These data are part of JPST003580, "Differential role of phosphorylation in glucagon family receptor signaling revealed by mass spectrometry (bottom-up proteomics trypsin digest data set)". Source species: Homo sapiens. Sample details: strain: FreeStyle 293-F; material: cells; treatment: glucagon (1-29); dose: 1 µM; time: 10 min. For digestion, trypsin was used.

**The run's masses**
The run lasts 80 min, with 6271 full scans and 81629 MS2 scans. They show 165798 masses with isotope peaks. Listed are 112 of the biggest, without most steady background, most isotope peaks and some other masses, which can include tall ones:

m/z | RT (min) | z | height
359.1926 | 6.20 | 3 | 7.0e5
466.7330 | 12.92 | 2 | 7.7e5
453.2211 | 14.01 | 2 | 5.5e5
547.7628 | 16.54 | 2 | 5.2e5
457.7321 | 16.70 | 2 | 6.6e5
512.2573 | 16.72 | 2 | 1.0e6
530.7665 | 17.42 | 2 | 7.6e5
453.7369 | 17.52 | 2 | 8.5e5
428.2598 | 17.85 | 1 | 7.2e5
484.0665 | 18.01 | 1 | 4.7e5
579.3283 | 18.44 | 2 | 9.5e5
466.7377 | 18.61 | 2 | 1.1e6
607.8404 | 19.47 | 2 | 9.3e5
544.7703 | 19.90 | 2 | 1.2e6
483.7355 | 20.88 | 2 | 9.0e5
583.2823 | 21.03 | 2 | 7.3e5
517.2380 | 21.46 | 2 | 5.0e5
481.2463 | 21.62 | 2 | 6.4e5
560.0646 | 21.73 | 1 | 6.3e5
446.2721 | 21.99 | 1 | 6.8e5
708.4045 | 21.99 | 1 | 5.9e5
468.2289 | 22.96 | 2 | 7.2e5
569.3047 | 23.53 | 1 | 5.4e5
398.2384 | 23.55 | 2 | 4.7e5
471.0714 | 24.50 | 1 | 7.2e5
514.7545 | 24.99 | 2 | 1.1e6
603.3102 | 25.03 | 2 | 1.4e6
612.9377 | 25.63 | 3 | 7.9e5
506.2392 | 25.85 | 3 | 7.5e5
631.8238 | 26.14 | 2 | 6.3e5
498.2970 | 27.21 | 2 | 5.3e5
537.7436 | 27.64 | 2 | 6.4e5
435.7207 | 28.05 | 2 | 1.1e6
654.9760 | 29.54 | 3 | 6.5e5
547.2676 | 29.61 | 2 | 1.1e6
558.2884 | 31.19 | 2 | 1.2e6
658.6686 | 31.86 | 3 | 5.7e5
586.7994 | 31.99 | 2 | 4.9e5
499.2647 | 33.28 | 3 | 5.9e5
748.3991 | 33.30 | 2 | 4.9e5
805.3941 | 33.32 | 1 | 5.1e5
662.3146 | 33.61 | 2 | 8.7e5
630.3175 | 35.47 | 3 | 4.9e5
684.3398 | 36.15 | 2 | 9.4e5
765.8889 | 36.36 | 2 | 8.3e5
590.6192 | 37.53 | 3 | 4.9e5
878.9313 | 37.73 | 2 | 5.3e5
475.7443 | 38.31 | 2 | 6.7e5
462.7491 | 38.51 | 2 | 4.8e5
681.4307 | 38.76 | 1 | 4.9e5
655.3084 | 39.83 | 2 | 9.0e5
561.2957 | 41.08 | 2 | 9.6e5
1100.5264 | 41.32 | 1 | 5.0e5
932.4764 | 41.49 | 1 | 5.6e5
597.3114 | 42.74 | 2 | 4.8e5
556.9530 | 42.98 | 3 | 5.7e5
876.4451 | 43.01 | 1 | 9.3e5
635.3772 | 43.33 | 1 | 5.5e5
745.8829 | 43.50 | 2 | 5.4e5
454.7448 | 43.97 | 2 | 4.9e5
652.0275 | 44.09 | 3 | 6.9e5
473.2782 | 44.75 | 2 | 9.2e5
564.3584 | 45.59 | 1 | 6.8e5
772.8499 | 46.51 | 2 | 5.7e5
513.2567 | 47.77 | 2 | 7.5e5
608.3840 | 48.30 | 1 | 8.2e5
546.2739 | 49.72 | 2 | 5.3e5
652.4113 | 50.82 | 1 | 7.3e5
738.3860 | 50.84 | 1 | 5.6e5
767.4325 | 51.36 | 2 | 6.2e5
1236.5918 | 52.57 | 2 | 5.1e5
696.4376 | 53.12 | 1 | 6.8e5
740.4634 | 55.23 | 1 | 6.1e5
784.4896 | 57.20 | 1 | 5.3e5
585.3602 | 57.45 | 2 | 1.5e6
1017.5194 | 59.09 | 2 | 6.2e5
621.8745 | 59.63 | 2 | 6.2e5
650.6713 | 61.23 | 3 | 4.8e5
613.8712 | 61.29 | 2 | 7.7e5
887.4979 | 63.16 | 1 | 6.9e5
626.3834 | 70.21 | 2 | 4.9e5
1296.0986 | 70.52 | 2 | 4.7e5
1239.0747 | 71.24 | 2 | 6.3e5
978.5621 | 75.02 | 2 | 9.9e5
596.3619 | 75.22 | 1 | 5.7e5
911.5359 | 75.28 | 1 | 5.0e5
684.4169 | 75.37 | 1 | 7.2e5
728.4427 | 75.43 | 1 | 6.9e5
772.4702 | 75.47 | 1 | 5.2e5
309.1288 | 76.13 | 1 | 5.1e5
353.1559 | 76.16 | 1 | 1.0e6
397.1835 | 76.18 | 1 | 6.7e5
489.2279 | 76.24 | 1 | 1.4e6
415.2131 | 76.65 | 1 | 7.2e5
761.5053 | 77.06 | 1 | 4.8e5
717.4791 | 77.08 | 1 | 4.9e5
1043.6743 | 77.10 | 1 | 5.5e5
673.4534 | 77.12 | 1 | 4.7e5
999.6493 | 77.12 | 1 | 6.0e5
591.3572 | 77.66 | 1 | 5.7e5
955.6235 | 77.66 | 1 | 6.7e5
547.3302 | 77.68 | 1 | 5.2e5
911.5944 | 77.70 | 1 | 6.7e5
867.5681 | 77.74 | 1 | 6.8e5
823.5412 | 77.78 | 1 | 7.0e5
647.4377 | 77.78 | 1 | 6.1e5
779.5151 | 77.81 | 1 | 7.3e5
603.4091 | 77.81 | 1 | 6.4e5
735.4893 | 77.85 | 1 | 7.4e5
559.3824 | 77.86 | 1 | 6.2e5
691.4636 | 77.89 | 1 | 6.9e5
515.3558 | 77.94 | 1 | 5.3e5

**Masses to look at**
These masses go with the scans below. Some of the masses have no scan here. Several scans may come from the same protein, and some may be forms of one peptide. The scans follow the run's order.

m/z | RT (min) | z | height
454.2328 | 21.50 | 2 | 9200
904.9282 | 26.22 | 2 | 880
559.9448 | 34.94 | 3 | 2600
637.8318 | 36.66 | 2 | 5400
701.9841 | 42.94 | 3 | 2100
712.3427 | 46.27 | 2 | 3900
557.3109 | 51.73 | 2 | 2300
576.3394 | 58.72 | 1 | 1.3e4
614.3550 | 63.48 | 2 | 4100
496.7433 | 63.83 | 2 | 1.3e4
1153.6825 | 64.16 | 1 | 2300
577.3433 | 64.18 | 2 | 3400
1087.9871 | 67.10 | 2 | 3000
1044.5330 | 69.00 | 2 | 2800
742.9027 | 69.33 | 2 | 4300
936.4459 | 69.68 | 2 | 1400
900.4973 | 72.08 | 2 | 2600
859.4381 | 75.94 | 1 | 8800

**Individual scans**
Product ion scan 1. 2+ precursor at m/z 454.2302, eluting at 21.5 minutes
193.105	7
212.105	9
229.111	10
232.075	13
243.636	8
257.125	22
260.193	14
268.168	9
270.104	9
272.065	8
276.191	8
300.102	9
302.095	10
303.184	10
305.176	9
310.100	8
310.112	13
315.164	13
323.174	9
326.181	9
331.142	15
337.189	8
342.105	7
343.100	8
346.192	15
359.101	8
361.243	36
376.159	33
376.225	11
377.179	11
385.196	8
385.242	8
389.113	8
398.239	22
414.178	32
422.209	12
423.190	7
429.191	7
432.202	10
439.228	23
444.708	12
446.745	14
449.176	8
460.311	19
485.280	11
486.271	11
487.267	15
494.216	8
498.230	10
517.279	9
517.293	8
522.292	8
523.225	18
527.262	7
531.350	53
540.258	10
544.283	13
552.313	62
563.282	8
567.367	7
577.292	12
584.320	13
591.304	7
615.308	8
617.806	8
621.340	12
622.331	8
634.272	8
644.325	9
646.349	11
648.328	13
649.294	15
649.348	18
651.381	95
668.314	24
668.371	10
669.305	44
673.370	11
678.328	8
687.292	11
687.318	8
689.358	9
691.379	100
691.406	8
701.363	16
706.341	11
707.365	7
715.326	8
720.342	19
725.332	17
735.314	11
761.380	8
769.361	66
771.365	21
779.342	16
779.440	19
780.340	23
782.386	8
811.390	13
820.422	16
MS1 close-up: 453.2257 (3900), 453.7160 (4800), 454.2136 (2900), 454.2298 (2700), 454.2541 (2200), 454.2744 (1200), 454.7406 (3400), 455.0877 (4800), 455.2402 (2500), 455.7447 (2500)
Assignment: SEC(+57.02)AVTLK - 99%
Source protein: Exportin-T (XPOT, O43592)
Interpreted peaks: y2 (260.193); y6-H2O 2+ (337.189); y6 2+ (346.192); b3-H2O (359.101); y3 (361.243); y4 (460.311); y5 (531.350); y6-H2O (673.370); y6 (691.379); y7 (820.422)

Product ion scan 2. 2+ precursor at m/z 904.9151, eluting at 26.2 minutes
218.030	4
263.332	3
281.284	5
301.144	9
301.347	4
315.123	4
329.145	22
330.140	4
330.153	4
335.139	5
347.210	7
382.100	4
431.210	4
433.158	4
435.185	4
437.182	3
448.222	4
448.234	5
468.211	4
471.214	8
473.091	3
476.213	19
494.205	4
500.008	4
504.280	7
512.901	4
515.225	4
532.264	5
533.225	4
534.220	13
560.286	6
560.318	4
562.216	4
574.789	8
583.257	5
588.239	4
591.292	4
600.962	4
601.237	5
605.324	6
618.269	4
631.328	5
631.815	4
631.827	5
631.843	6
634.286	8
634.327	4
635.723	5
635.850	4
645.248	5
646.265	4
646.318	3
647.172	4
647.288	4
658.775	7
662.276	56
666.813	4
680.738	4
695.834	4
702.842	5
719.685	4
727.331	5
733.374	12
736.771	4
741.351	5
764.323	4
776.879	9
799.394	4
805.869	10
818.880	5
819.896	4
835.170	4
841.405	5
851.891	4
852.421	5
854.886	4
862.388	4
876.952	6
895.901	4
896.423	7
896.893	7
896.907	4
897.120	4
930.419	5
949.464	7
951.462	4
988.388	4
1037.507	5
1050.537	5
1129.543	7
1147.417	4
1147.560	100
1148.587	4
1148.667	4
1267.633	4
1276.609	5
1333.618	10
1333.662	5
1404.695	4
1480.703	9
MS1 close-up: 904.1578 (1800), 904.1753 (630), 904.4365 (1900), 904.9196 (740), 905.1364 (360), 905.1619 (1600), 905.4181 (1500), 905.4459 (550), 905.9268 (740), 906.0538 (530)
Assignment: (+57.02)-AAEFGEPTSEQTGTAAGK - 35%
Source protein: Supervillin (SVIL, O95425), if the peptide is right
Interpreted peaks: b3 (329.145); b4 (476.213); y6 (504.280); b5-H2O (515.225); y7 (605.324); a6 (634.286); b6 (662.276); y8 (733.374); precursor-H2O 2+ (895.901); y10 (949.464); y12-H2O (1129.543); y12 (1147.560); y13 (1276.609); y14 (1333.618); y15 (1480.703)

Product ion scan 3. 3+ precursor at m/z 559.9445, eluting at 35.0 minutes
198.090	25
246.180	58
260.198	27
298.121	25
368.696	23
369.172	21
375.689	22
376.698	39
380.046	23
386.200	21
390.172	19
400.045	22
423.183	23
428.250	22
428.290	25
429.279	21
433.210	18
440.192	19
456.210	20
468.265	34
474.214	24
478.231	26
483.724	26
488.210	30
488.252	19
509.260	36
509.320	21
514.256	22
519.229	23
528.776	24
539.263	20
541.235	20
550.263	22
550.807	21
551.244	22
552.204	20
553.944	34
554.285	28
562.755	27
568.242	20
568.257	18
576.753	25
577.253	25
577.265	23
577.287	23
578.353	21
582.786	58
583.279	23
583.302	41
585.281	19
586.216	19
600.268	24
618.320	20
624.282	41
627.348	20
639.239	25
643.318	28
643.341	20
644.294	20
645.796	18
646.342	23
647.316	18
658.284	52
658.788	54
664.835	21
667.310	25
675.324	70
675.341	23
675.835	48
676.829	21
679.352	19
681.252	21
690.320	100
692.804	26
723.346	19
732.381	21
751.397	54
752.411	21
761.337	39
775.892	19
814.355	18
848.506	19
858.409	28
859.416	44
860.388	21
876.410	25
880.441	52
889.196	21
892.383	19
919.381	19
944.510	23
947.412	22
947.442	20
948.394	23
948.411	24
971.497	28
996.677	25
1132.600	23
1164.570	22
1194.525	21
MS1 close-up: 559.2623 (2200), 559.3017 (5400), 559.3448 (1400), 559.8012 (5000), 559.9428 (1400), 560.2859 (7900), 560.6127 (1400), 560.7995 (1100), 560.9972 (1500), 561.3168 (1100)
Assignment: QSIGQFHEGDAYVVK - 99%
Source protein: Supervillin (SVIL, O95425)
Interpreted peaks: b2-H2O (198.090); y2 (246.180); b4-NH3 (369.172); b4 (386.200); b9-H2O 2+ (483.724); y9 2+ (509.260); b5 (514.256); b10-H2O 2+ (541.235); precursor-H2O 3+ (553.944); b11-H2O 2+ (576.753); b11-NH3 2+ (577.253); y10 2+ (582.786); b6-H2O (643.318); b6-NH3 (644.294); b12-H2O 2+ (658.284); b12-NH3 2+ (658.788); y12 2+ (675.324); y13-NH3 2+ (723.346); y7 (751.397); y8 (880.441); y10 (1164.570)

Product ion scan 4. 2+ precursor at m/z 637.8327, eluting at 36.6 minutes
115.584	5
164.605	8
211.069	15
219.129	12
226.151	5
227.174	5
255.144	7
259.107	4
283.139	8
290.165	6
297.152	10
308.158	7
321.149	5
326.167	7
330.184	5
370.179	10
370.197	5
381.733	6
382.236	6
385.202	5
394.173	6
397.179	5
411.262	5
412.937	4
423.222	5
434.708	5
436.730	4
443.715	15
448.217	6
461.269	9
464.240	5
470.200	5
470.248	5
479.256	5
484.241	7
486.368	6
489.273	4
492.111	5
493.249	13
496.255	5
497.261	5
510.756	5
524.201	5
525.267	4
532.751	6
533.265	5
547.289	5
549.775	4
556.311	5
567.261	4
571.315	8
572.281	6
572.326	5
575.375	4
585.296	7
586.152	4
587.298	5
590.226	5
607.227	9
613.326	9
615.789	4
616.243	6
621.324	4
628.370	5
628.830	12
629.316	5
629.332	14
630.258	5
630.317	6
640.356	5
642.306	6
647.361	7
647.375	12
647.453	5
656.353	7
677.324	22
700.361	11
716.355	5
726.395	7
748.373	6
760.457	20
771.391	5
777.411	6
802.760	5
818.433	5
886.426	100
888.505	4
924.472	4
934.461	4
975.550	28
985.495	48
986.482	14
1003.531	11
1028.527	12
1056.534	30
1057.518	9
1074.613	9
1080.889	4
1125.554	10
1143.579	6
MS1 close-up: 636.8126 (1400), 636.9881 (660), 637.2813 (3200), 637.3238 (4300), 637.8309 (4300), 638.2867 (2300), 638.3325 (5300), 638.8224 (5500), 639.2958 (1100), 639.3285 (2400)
Assignment: LRETAEADVASL - 99%
Source protein: Isoform 2 of Tropomyosin alpha-1 chain (TPM1, P09493-2) (or a close relative)
Interpreted peaks: y3 (290.165); b8-H2O 2+ (434.708); b8 2+ (443.715); b9-H2O 2+ (484.241); b9 2+ (493.249); b5 (571.315); b11 2+ (572.281); precursor-H2O 2+ (628.830); precursor-NH3 2+ (629.316); precursor-H2O 2+ 13C (629.332); b6 (700.361); b7 (771.391); b8 (886.426); b9 (985.495); a10 (1028.527); b10 (1056.534); b11-H2O (1125.554); b11 (1143.579)

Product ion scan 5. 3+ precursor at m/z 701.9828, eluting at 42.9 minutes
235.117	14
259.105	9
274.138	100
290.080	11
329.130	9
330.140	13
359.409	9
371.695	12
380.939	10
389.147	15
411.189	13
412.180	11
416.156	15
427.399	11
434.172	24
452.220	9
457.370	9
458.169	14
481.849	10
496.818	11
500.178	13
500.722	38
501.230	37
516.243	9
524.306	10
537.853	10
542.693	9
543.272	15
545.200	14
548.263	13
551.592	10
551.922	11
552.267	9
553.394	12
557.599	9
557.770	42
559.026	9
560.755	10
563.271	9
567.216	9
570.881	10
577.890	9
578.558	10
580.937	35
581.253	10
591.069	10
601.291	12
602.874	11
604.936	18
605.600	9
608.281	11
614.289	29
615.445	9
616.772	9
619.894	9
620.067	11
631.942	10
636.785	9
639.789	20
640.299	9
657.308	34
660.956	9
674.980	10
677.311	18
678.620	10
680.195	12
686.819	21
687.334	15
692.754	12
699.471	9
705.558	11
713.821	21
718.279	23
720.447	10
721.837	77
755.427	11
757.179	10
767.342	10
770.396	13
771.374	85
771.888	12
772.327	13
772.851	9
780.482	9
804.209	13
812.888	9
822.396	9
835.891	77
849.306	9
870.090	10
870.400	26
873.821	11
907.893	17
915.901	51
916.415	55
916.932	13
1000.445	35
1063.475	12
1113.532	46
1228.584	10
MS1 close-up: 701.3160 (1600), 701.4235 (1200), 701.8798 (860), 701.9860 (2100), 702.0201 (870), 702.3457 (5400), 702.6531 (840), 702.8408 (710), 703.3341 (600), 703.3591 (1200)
Assignment: HPH(+57.02)DIIDDINSGAVEC(+57.02)PAS - 45% or (+57.02)-HPHDIIDDINSGAVEC(+57.02)PAS - 15% or H(+57.02)PHDIIDDINSGAVEC(+57.02)PAS - 10%
The site of the modification is ambiguous.
Source protein: Large ribosomal subunit protein uL11 (RPL12, P30050), if the peptide is right
Interpreted peaks, assuming the first: b2 (235.117); int. NSG (259.105); y3 (274.138); int. EC(+57.02) (290.080); int. NSGA (330.140); int. VEC(+57.02) (389.147); b3-H2O (411.189); y4-H2O (416.156); y4 (434.172); int. EC(+57.02)PA (458.169); b8 2+ (500.722); y5-H2O (545.200); b9-H2O 2+ (548.263); b10 2+ (614.289); b5 (657.308); b12-H2O 2+ (677.311); b13 2+ (721.837); b6 (770.396); b14 2+ (771.374); y8-H2O (772.327); b15 2+ (835.891); b16 2+ (915.901); b8 (1000.445); b9 (1113.532)

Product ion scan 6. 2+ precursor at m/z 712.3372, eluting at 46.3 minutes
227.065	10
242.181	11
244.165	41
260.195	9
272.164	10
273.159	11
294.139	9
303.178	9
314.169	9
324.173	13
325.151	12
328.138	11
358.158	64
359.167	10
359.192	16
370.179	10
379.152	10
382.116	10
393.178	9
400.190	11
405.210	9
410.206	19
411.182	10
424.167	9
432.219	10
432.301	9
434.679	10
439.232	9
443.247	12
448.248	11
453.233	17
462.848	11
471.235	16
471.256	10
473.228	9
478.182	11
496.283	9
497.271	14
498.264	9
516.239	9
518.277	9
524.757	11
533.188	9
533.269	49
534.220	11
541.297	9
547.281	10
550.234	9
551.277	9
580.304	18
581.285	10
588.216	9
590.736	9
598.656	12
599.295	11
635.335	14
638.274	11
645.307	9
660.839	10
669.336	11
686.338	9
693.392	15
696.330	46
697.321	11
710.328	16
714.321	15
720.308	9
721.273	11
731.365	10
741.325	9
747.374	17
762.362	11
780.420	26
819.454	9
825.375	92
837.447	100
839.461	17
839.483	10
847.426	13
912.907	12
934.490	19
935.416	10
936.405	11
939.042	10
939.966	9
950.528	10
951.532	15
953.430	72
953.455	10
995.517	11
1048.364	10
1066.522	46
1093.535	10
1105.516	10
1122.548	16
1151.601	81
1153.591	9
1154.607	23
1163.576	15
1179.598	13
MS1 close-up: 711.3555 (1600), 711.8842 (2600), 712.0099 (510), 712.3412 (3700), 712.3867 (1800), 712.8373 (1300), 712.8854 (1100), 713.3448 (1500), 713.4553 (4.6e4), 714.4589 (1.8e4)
Assignment: EDLLQEYTEQR - 99%
Source protein: Supervillin (SVIL, O95425)
Interpreted peaks: b2-H2O (227.065); y2 (303.178); b3 (358.158); y3 (432.219); b4-H2O (453.233); y4-NH3 (516.239); y8-H2O 2+ (524.757); y4 (533.269); b5-H2O (581.285); b5 (599.295); y5 (696.330); b6-H2O (710.328); y6 (825.375); y7-H2O (935.416); y7-NH3 (936.405); y7 (953.430); y8 (1066.522); y9 (1179.598)

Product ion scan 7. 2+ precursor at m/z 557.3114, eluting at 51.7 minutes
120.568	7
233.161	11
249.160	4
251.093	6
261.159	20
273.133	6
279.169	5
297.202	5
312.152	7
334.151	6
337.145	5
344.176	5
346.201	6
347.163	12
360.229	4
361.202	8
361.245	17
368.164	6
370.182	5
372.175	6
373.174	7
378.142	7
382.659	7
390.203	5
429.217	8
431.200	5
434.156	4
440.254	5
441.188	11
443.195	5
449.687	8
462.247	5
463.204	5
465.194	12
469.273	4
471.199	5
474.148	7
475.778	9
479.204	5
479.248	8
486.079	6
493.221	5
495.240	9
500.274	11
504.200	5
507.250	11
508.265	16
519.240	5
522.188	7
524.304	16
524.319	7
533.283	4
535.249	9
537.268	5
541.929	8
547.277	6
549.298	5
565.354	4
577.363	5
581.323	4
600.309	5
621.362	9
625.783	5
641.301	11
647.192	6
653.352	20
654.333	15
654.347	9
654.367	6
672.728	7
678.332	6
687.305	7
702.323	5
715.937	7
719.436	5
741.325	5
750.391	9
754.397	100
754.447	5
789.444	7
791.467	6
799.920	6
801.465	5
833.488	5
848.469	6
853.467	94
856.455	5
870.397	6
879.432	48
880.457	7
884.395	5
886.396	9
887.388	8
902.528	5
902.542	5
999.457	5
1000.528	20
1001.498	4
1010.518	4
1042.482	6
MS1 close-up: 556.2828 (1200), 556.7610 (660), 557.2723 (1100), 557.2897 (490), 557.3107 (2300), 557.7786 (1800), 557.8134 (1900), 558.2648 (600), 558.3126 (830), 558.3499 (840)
Assignment: LFVTEYLTK - 99%
Source protein: Exportin-T (XPOT, O43592)
Interpreted peaks: a2 (233.161); b2 (261.159); b3 (360.229); y3 (361.245); y4 (524.304); y5 (653.352); y6 (754.397); y7 (853.467); y8 (1000.528)

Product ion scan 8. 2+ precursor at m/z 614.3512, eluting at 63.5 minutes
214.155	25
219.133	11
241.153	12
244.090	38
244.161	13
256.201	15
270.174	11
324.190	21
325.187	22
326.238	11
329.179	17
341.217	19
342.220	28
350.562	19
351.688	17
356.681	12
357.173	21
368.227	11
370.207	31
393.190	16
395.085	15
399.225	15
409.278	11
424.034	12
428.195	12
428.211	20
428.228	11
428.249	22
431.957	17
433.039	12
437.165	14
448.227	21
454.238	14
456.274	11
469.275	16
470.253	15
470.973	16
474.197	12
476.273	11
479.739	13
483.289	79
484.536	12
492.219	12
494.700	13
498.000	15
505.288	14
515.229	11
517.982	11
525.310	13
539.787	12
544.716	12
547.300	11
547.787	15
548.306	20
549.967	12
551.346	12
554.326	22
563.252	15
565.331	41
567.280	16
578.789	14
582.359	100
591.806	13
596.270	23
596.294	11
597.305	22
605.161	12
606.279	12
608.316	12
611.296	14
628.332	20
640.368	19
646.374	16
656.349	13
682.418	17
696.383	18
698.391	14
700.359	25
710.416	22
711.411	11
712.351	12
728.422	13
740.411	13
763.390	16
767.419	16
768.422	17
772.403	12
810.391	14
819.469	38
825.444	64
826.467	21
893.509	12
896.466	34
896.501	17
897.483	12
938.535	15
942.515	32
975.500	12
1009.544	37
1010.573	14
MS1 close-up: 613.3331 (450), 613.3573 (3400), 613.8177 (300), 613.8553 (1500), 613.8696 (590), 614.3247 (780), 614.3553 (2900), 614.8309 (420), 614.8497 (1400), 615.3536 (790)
Assignment: IQQLVQDIASL - 99%
Source protein: Large ribosomal subunit protein bL12m (MRPL12, P52815)
Interpreted peaks: a2 (214.155); y2 (219.133); int. QLV (341.217); int. QDI (357.173); b3 (370.207); int. QDIA (428.211); int. QQLV (469.275); b4 (483.289); b5-NH3 (565.331); b5 (582.359); y6-H2O (628.332); a6 (682.418); b6 (710.416); b7 (825.444); b8 (938.535)

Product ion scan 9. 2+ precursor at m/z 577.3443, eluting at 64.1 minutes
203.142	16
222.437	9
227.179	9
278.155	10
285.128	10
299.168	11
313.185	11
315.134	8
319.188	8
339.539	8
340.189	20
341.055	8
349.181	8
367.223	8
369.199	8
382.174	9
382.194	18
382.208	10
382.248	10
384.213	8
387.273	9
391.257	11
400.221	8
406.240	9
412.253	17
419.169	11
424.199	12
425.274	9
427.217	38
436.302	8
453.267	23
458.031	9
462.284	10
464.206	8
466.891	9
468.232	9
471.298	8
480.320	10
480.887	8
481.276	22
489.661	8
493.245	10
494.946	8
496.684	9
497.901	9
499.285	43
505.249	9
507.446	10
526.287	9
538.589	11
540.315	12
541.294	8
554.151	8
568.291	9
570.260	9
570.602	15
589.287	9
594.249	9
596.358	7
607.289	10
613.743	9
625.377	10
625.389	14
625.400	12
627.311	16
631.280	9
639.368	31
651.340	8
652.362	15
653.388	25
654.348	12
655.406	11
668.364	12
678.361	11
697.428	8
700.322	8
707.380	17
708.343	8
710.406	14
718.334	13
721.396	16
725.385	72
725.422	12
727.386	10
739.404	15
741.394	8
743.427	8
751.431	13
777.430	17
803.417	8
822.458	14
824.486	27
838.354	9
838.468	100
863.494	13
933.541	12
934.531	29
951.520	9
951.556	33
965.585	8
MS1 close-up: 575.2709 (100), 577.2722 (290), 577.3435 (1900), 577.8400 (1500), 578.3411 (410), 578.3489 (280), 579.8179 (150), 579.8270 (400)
Assignment: LAQVSPELLLA - 98%
Source protein: Exportin-T (XPOT, O43592)
Interpreted peaks: y2 (203.142); b3 (313.185); int. PEL (340.189); b4 (412.253); int. SPEL (427.217); b5-H2O (481.276); b5 (499.285); y6 (655.406); b7-H2O (707.380); b7-NH3 (708.343); b7 (725.385); b8 (838.468); b9-H2O (933.541); b9-NH3 (934.531); b9 (951.556)

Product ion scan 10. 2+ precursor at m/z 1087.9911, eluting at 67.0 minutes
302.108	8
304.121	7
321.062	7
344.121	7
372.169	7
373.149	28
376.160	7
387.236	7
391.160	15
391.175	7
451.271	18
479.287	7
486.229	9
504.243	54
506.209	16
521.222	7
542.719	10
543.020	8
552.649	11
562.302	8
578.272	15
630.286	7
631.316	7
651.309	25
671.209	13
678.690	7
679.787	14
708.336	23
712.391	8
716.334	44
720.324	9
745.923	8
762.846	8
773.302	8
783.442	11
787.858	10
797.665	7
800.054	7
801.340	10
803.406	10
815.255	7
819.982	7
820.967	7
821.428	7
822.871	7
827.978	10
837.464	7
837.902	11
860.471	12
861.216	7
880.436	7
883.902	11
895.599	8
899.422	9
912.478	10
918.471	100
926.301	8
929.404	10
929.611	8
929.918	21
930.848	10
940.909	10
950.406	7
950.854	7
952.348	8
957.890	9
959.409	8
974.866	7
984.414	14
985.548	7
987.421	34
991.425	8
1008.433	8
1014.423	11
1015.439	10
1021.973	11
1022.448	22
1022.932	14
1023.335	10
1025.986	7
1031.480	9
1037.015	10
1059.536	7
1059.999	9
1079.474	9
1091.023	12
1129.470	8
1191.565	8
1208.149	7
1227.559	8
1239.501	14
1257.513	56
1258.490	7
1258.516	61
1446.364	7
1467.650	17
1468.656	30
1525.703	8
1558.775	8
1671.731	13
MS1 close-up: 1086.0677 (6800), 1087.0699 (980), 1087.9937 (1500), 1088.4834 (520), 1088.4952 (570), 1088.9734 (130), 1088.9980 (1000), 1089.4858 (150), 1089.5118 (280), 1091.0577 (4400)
Assignment: VTIHEC(+57.02)DEGSEPLGFWDAL - 99%
Source protein: Supervillin (SVIL, O95425)
Interpreted peaks: int. GFW (391.175); b4 (451.271); y4-H2O (486.229); y4 (504.243); int. GFWD (506.209); b9 2+ (521.222); b5-H2O (562.302); y5 (651.309); y6 (708.336); b14 2+ (762.846); y7-H2O (803.406); y7 (821.428); y8 (918.471); b16 2+ (929.404); b8 (984.414); b18 2+ (1022.448); precursor-NH3 2+ (1079.474); y11 (1191.565); b11-H2O (1239.501); b11 (1257.513); b11 13C (1258.516); b13 (1467.650); b13 13C (1468.656); b15 (1671.731)

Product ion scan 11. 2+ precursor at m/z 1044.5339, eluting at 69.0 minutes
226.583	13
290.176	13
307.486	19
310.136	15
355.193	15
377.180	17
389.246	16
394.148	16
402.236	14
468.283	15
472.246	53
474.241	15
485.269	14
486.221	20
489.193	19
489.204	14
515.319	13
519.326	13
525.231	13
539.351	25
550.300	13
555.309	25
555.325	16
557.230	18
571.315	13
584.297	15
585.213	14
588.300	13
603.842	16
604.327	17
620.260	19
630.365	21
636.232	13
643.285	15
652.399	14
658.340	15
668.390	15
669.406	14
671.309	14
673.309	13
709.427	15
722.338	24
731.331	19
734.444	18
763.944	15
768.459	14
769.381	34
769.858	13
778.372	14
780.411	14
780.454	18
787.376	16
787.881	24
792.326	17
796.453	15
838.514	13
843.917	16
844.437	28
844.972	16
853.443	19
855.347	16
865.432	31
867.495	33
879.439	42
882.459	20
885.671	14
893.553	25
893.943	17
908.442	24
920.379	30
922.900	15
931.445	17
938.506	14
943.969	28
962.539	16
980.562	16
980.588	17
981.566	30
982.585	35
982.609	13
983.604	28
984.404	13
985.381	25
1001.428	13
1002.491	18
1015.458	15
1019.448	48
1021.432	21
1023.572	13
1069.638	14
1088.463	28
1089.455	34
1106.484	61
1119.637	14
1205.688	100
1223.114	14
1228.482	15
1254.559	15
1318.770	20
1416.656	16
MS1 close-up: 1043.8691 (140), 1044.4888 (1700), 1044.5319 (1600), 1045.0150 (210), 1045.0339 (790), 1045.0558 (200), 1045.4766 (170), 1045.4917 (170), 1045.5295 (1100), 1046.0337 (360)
Assignment: ASFANEDGQVSPGSLLLAGAIA - 90%
Source protein: Electrogenic aspartate/glutamate antiporter SLC25A13, mitochondrial (SLC25A13, Q9UJS0)
Interpreted peaks: b4 (377.180); y5 (402.236); y6 (515.319); b6 (620.260); b8 (792.326); b9 (920.379); y11 (982.585); b10-H2O (1001.428); b10 (1019.448); y12 (1069.638); b11-H2O (1088.463); b11-NH3 (1089.455); b11 (1106.484)

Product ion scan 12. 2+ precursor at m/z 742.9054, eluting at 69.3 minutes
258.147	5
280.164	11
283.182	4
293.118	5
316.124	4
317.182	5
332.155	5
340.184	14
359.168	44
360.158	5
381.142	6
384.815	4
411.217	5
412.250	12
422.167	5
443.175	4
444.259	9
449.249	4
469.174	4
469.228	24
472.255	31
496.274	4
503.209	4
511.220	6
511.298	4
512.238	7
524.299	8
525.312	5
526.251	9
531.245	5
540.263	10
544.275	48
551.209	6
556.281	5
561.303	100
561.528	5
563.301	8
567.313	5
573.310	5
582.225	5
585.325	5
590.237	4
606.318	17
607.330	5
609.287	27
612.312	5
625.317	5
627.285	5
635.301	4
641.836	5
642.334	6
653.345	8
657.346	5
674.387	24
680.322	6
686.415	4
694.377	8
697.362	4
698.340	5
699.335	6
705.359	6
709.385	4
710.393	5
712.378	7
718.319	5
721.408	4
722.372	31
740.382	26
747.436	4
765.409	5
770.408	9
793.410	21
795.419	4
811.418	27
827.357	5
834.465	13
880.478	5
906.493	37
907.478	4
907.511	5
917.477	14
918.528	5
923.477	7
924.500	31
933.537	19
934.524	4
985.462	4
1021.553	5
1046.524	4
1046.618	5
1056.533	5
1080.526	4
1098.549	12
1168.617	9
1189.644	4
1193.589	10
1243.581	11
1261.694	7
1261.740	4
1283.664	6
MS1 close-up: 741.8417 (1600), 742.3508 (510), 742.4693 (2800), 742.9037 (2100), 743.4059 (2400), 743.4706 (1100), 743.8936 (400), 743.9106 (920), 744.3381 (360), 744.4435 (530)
Assignment: IAPLEEGTLPFNLA - 85%
Source protein: Electrogenic aspartate/glutamate antiporter SLC25A13, mitochondrial (SLC25A13, Q9UJS0)
Interpreted peaks: y3 (317.182); int. PLE (340.184); int. PFN (359.168); int. PLEE (469.228); int. LPFN (472.255); b5 (524.299); int. PLEEG (526.251); y5-NH3 (544.275); y5 (561.303); b6 (653.345); y6 (674.387); b8-H2O (793.410); b8 (811.418); b9-H2O (906.493); b9 (924.500); b10 (1021.553); b11 (1168.617); y12-NH3 (1283.664)

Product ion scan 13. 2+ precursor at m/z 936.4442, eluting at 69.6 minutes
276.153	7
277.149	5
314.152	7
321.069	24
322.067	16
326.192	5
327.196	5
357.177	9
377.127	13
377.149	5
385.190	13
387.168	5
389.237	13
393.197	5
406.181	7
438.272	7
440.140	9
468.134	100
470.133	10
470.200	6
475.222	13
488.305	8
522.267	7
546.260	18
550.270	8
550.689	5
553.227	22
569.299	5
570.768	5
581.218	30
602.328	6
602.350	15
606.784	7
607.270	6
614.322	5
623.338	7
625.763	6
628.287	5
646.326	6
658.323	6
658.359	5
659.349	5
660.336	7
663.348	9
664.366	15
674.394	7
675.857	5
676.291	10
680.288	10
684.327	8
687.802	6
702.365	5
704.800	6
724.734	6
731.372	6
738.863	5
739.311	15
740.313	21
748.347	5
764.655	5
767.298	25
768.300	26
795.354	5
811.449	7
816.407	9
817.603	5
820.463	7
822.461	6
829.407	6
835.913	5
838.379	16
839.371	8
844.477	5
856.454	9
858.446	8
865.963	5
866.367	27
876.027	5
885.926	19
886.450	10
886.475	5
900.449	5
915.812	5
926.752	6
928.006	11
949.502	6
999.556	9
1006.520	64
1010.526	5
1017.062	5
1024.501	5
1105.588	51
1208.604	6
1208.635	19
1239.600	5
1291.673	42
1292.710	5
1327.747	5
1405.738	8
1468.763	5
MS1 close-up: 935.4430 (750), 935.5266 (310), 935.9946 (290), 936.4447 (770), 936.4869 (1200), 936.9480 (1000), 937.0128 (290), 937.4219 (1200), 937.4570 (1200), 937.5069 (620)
Assignment: C(+57.02)C(+57.02)FLWVGEFANVIEK - 99%
Source protein: Supervillin (SVIL, O95425)
Interpreted peaks: y2 (276.153); b2 (321.069); y3 (389.237); a3 (440.140); b3 (468.134); y4 (488.305); a4 (553.227); b4 (581.218); y5 (602.350); int. C(+57.02)FLW (607.270); y11 2+ (646.326); b5 (767.298); y7 (820.463); b6 (866.367); y8 (949.502); y9 (1006.520); y10 (1105.588); y11 (1291.673)

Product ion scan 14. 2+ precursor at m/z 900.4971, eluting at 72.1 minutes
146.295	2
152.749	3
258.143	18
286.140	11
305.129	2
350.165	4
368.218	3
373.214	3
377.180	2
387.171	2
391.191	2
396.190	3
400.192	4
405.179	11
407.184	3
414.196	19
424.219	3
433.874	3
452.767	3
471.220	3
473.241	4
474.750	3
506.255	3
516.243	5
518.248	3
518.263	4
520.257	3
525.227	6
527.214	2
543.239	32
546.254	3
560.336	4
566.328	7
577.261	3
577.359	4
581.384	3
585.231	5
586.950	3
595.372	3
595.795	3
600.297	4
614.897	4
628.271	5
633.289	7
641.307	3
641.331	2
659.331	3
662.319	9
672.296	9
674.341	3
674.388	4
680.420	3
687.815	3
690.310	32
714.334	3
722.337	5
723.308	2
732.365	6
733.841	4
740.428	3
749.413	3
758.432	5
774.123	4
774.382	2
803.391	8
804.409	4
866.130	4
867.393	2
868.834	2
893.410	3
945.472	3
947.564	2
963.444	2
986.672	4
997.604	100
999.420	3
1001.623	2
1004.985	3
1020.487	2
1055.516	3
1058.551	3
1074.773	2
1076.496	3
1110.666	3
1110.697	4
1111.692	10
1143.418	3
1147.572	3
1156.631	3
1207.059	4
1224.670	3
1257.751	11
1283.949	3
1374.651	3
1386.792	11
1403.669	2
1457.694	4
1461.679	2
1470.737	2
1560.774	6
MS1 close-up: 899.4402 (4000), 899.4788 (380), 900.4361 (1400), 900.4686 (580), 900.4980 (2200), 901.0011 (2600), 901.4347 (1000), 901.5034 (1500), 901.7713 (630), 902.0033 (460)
Assignment: (+57.02)-DLQEFIPLINQITAK - 70%
Source protein: Exportin-T (XPOT, O43592), if the peptide is right
Interpreted peaks: a2 (258.143); b2 (286.140); b3-H2O (396.190); int. QEF (405.179); b3 (414.196); int. LQEF (518.263); b4-H2O (525.227); b4 (543.239); y5 (560.336); int. PLINQ (566.328); b5-H2O (672.296); y6 (674.388); b5 (690.310); y13-NH3 2+ (749.413); b6 (803.391); y9 (997.604); y10 (1110.697); y11 (1257.751); y12 (1386.792)

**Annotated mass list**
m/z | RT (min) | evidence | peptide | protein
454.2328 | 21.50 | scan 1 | SEC(+57.02)AVTLK | XPOT
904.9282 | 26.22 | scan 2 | (+57.02)-AAEFGEPTSEQTGTAAGK (only a guess) | SVIL, if the peptide is right
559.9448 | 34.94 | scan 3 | QSIGQFHEGDAYVVK | SVIL
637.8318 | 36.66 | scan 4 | LRETAEADVASL | TPM1 (or a close relative)
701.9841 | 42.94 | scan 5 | HPH(+57.02)DIIDDINSGAVEC(+57.02)PAS (only a guess) | RPL12, if the peptide is right
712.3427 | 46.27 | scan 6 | EDLLQEYTEQR | SVIL
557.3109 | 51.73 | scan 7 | LFVTEYLTK | XPOT
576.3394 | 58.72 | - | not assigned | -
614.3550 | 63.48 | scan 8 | IQQLVQDIASL | MRPL12
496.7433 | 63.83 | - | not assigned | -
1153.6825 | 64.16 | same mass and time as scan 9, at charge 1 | LAQVSPELLLA | XPOT
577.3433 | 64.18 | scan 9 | LAQVSPELLLA | XPOT
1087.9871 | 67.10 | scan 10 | VTIHEC(+57.02)DEGSEPLGFWDAL | SVIL
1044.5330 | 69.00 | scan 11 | ASFANEDGQVSPGSLLLAGAIA | SLC25A13
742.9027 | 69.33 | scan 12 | IAPLEEGTLPFNLA | SLC25A13
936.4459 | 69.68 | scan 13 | C(+57.02)C(+57.02)FLWVGEFANVIEK | SVIL
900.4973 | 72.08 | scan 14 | (+57.02)-DLQEFIPLINQITAK (uncertain) | XPOT, if the peptide is right
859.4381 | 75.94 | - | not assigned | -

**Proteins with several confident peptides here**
- Scans 1, 7 and 9: 3 peptides of Exportin-T (XPOT, O43592). These scans cover residues 112-120, 415-425 and 898-905 of its 962 residues. Scan 14 may belong here too.
- Scans 3, 6, 10 and 13: 4 peptides of Supervillin (SVIL, O95425). These scans cover residues 1372-1382, 1479-1493, 1770-1784 and 1961-1979 of its 2214 residues. Scan 2 may belong here too.
- Scans 11 and 12: 2 peptides of Electrogenic aspartate/glutamate antiporter SLC25A13, mitochondrial (SLC25A13, Q9UJS0). These scans cover residues 293-306 and 509-530 of its 675 residues.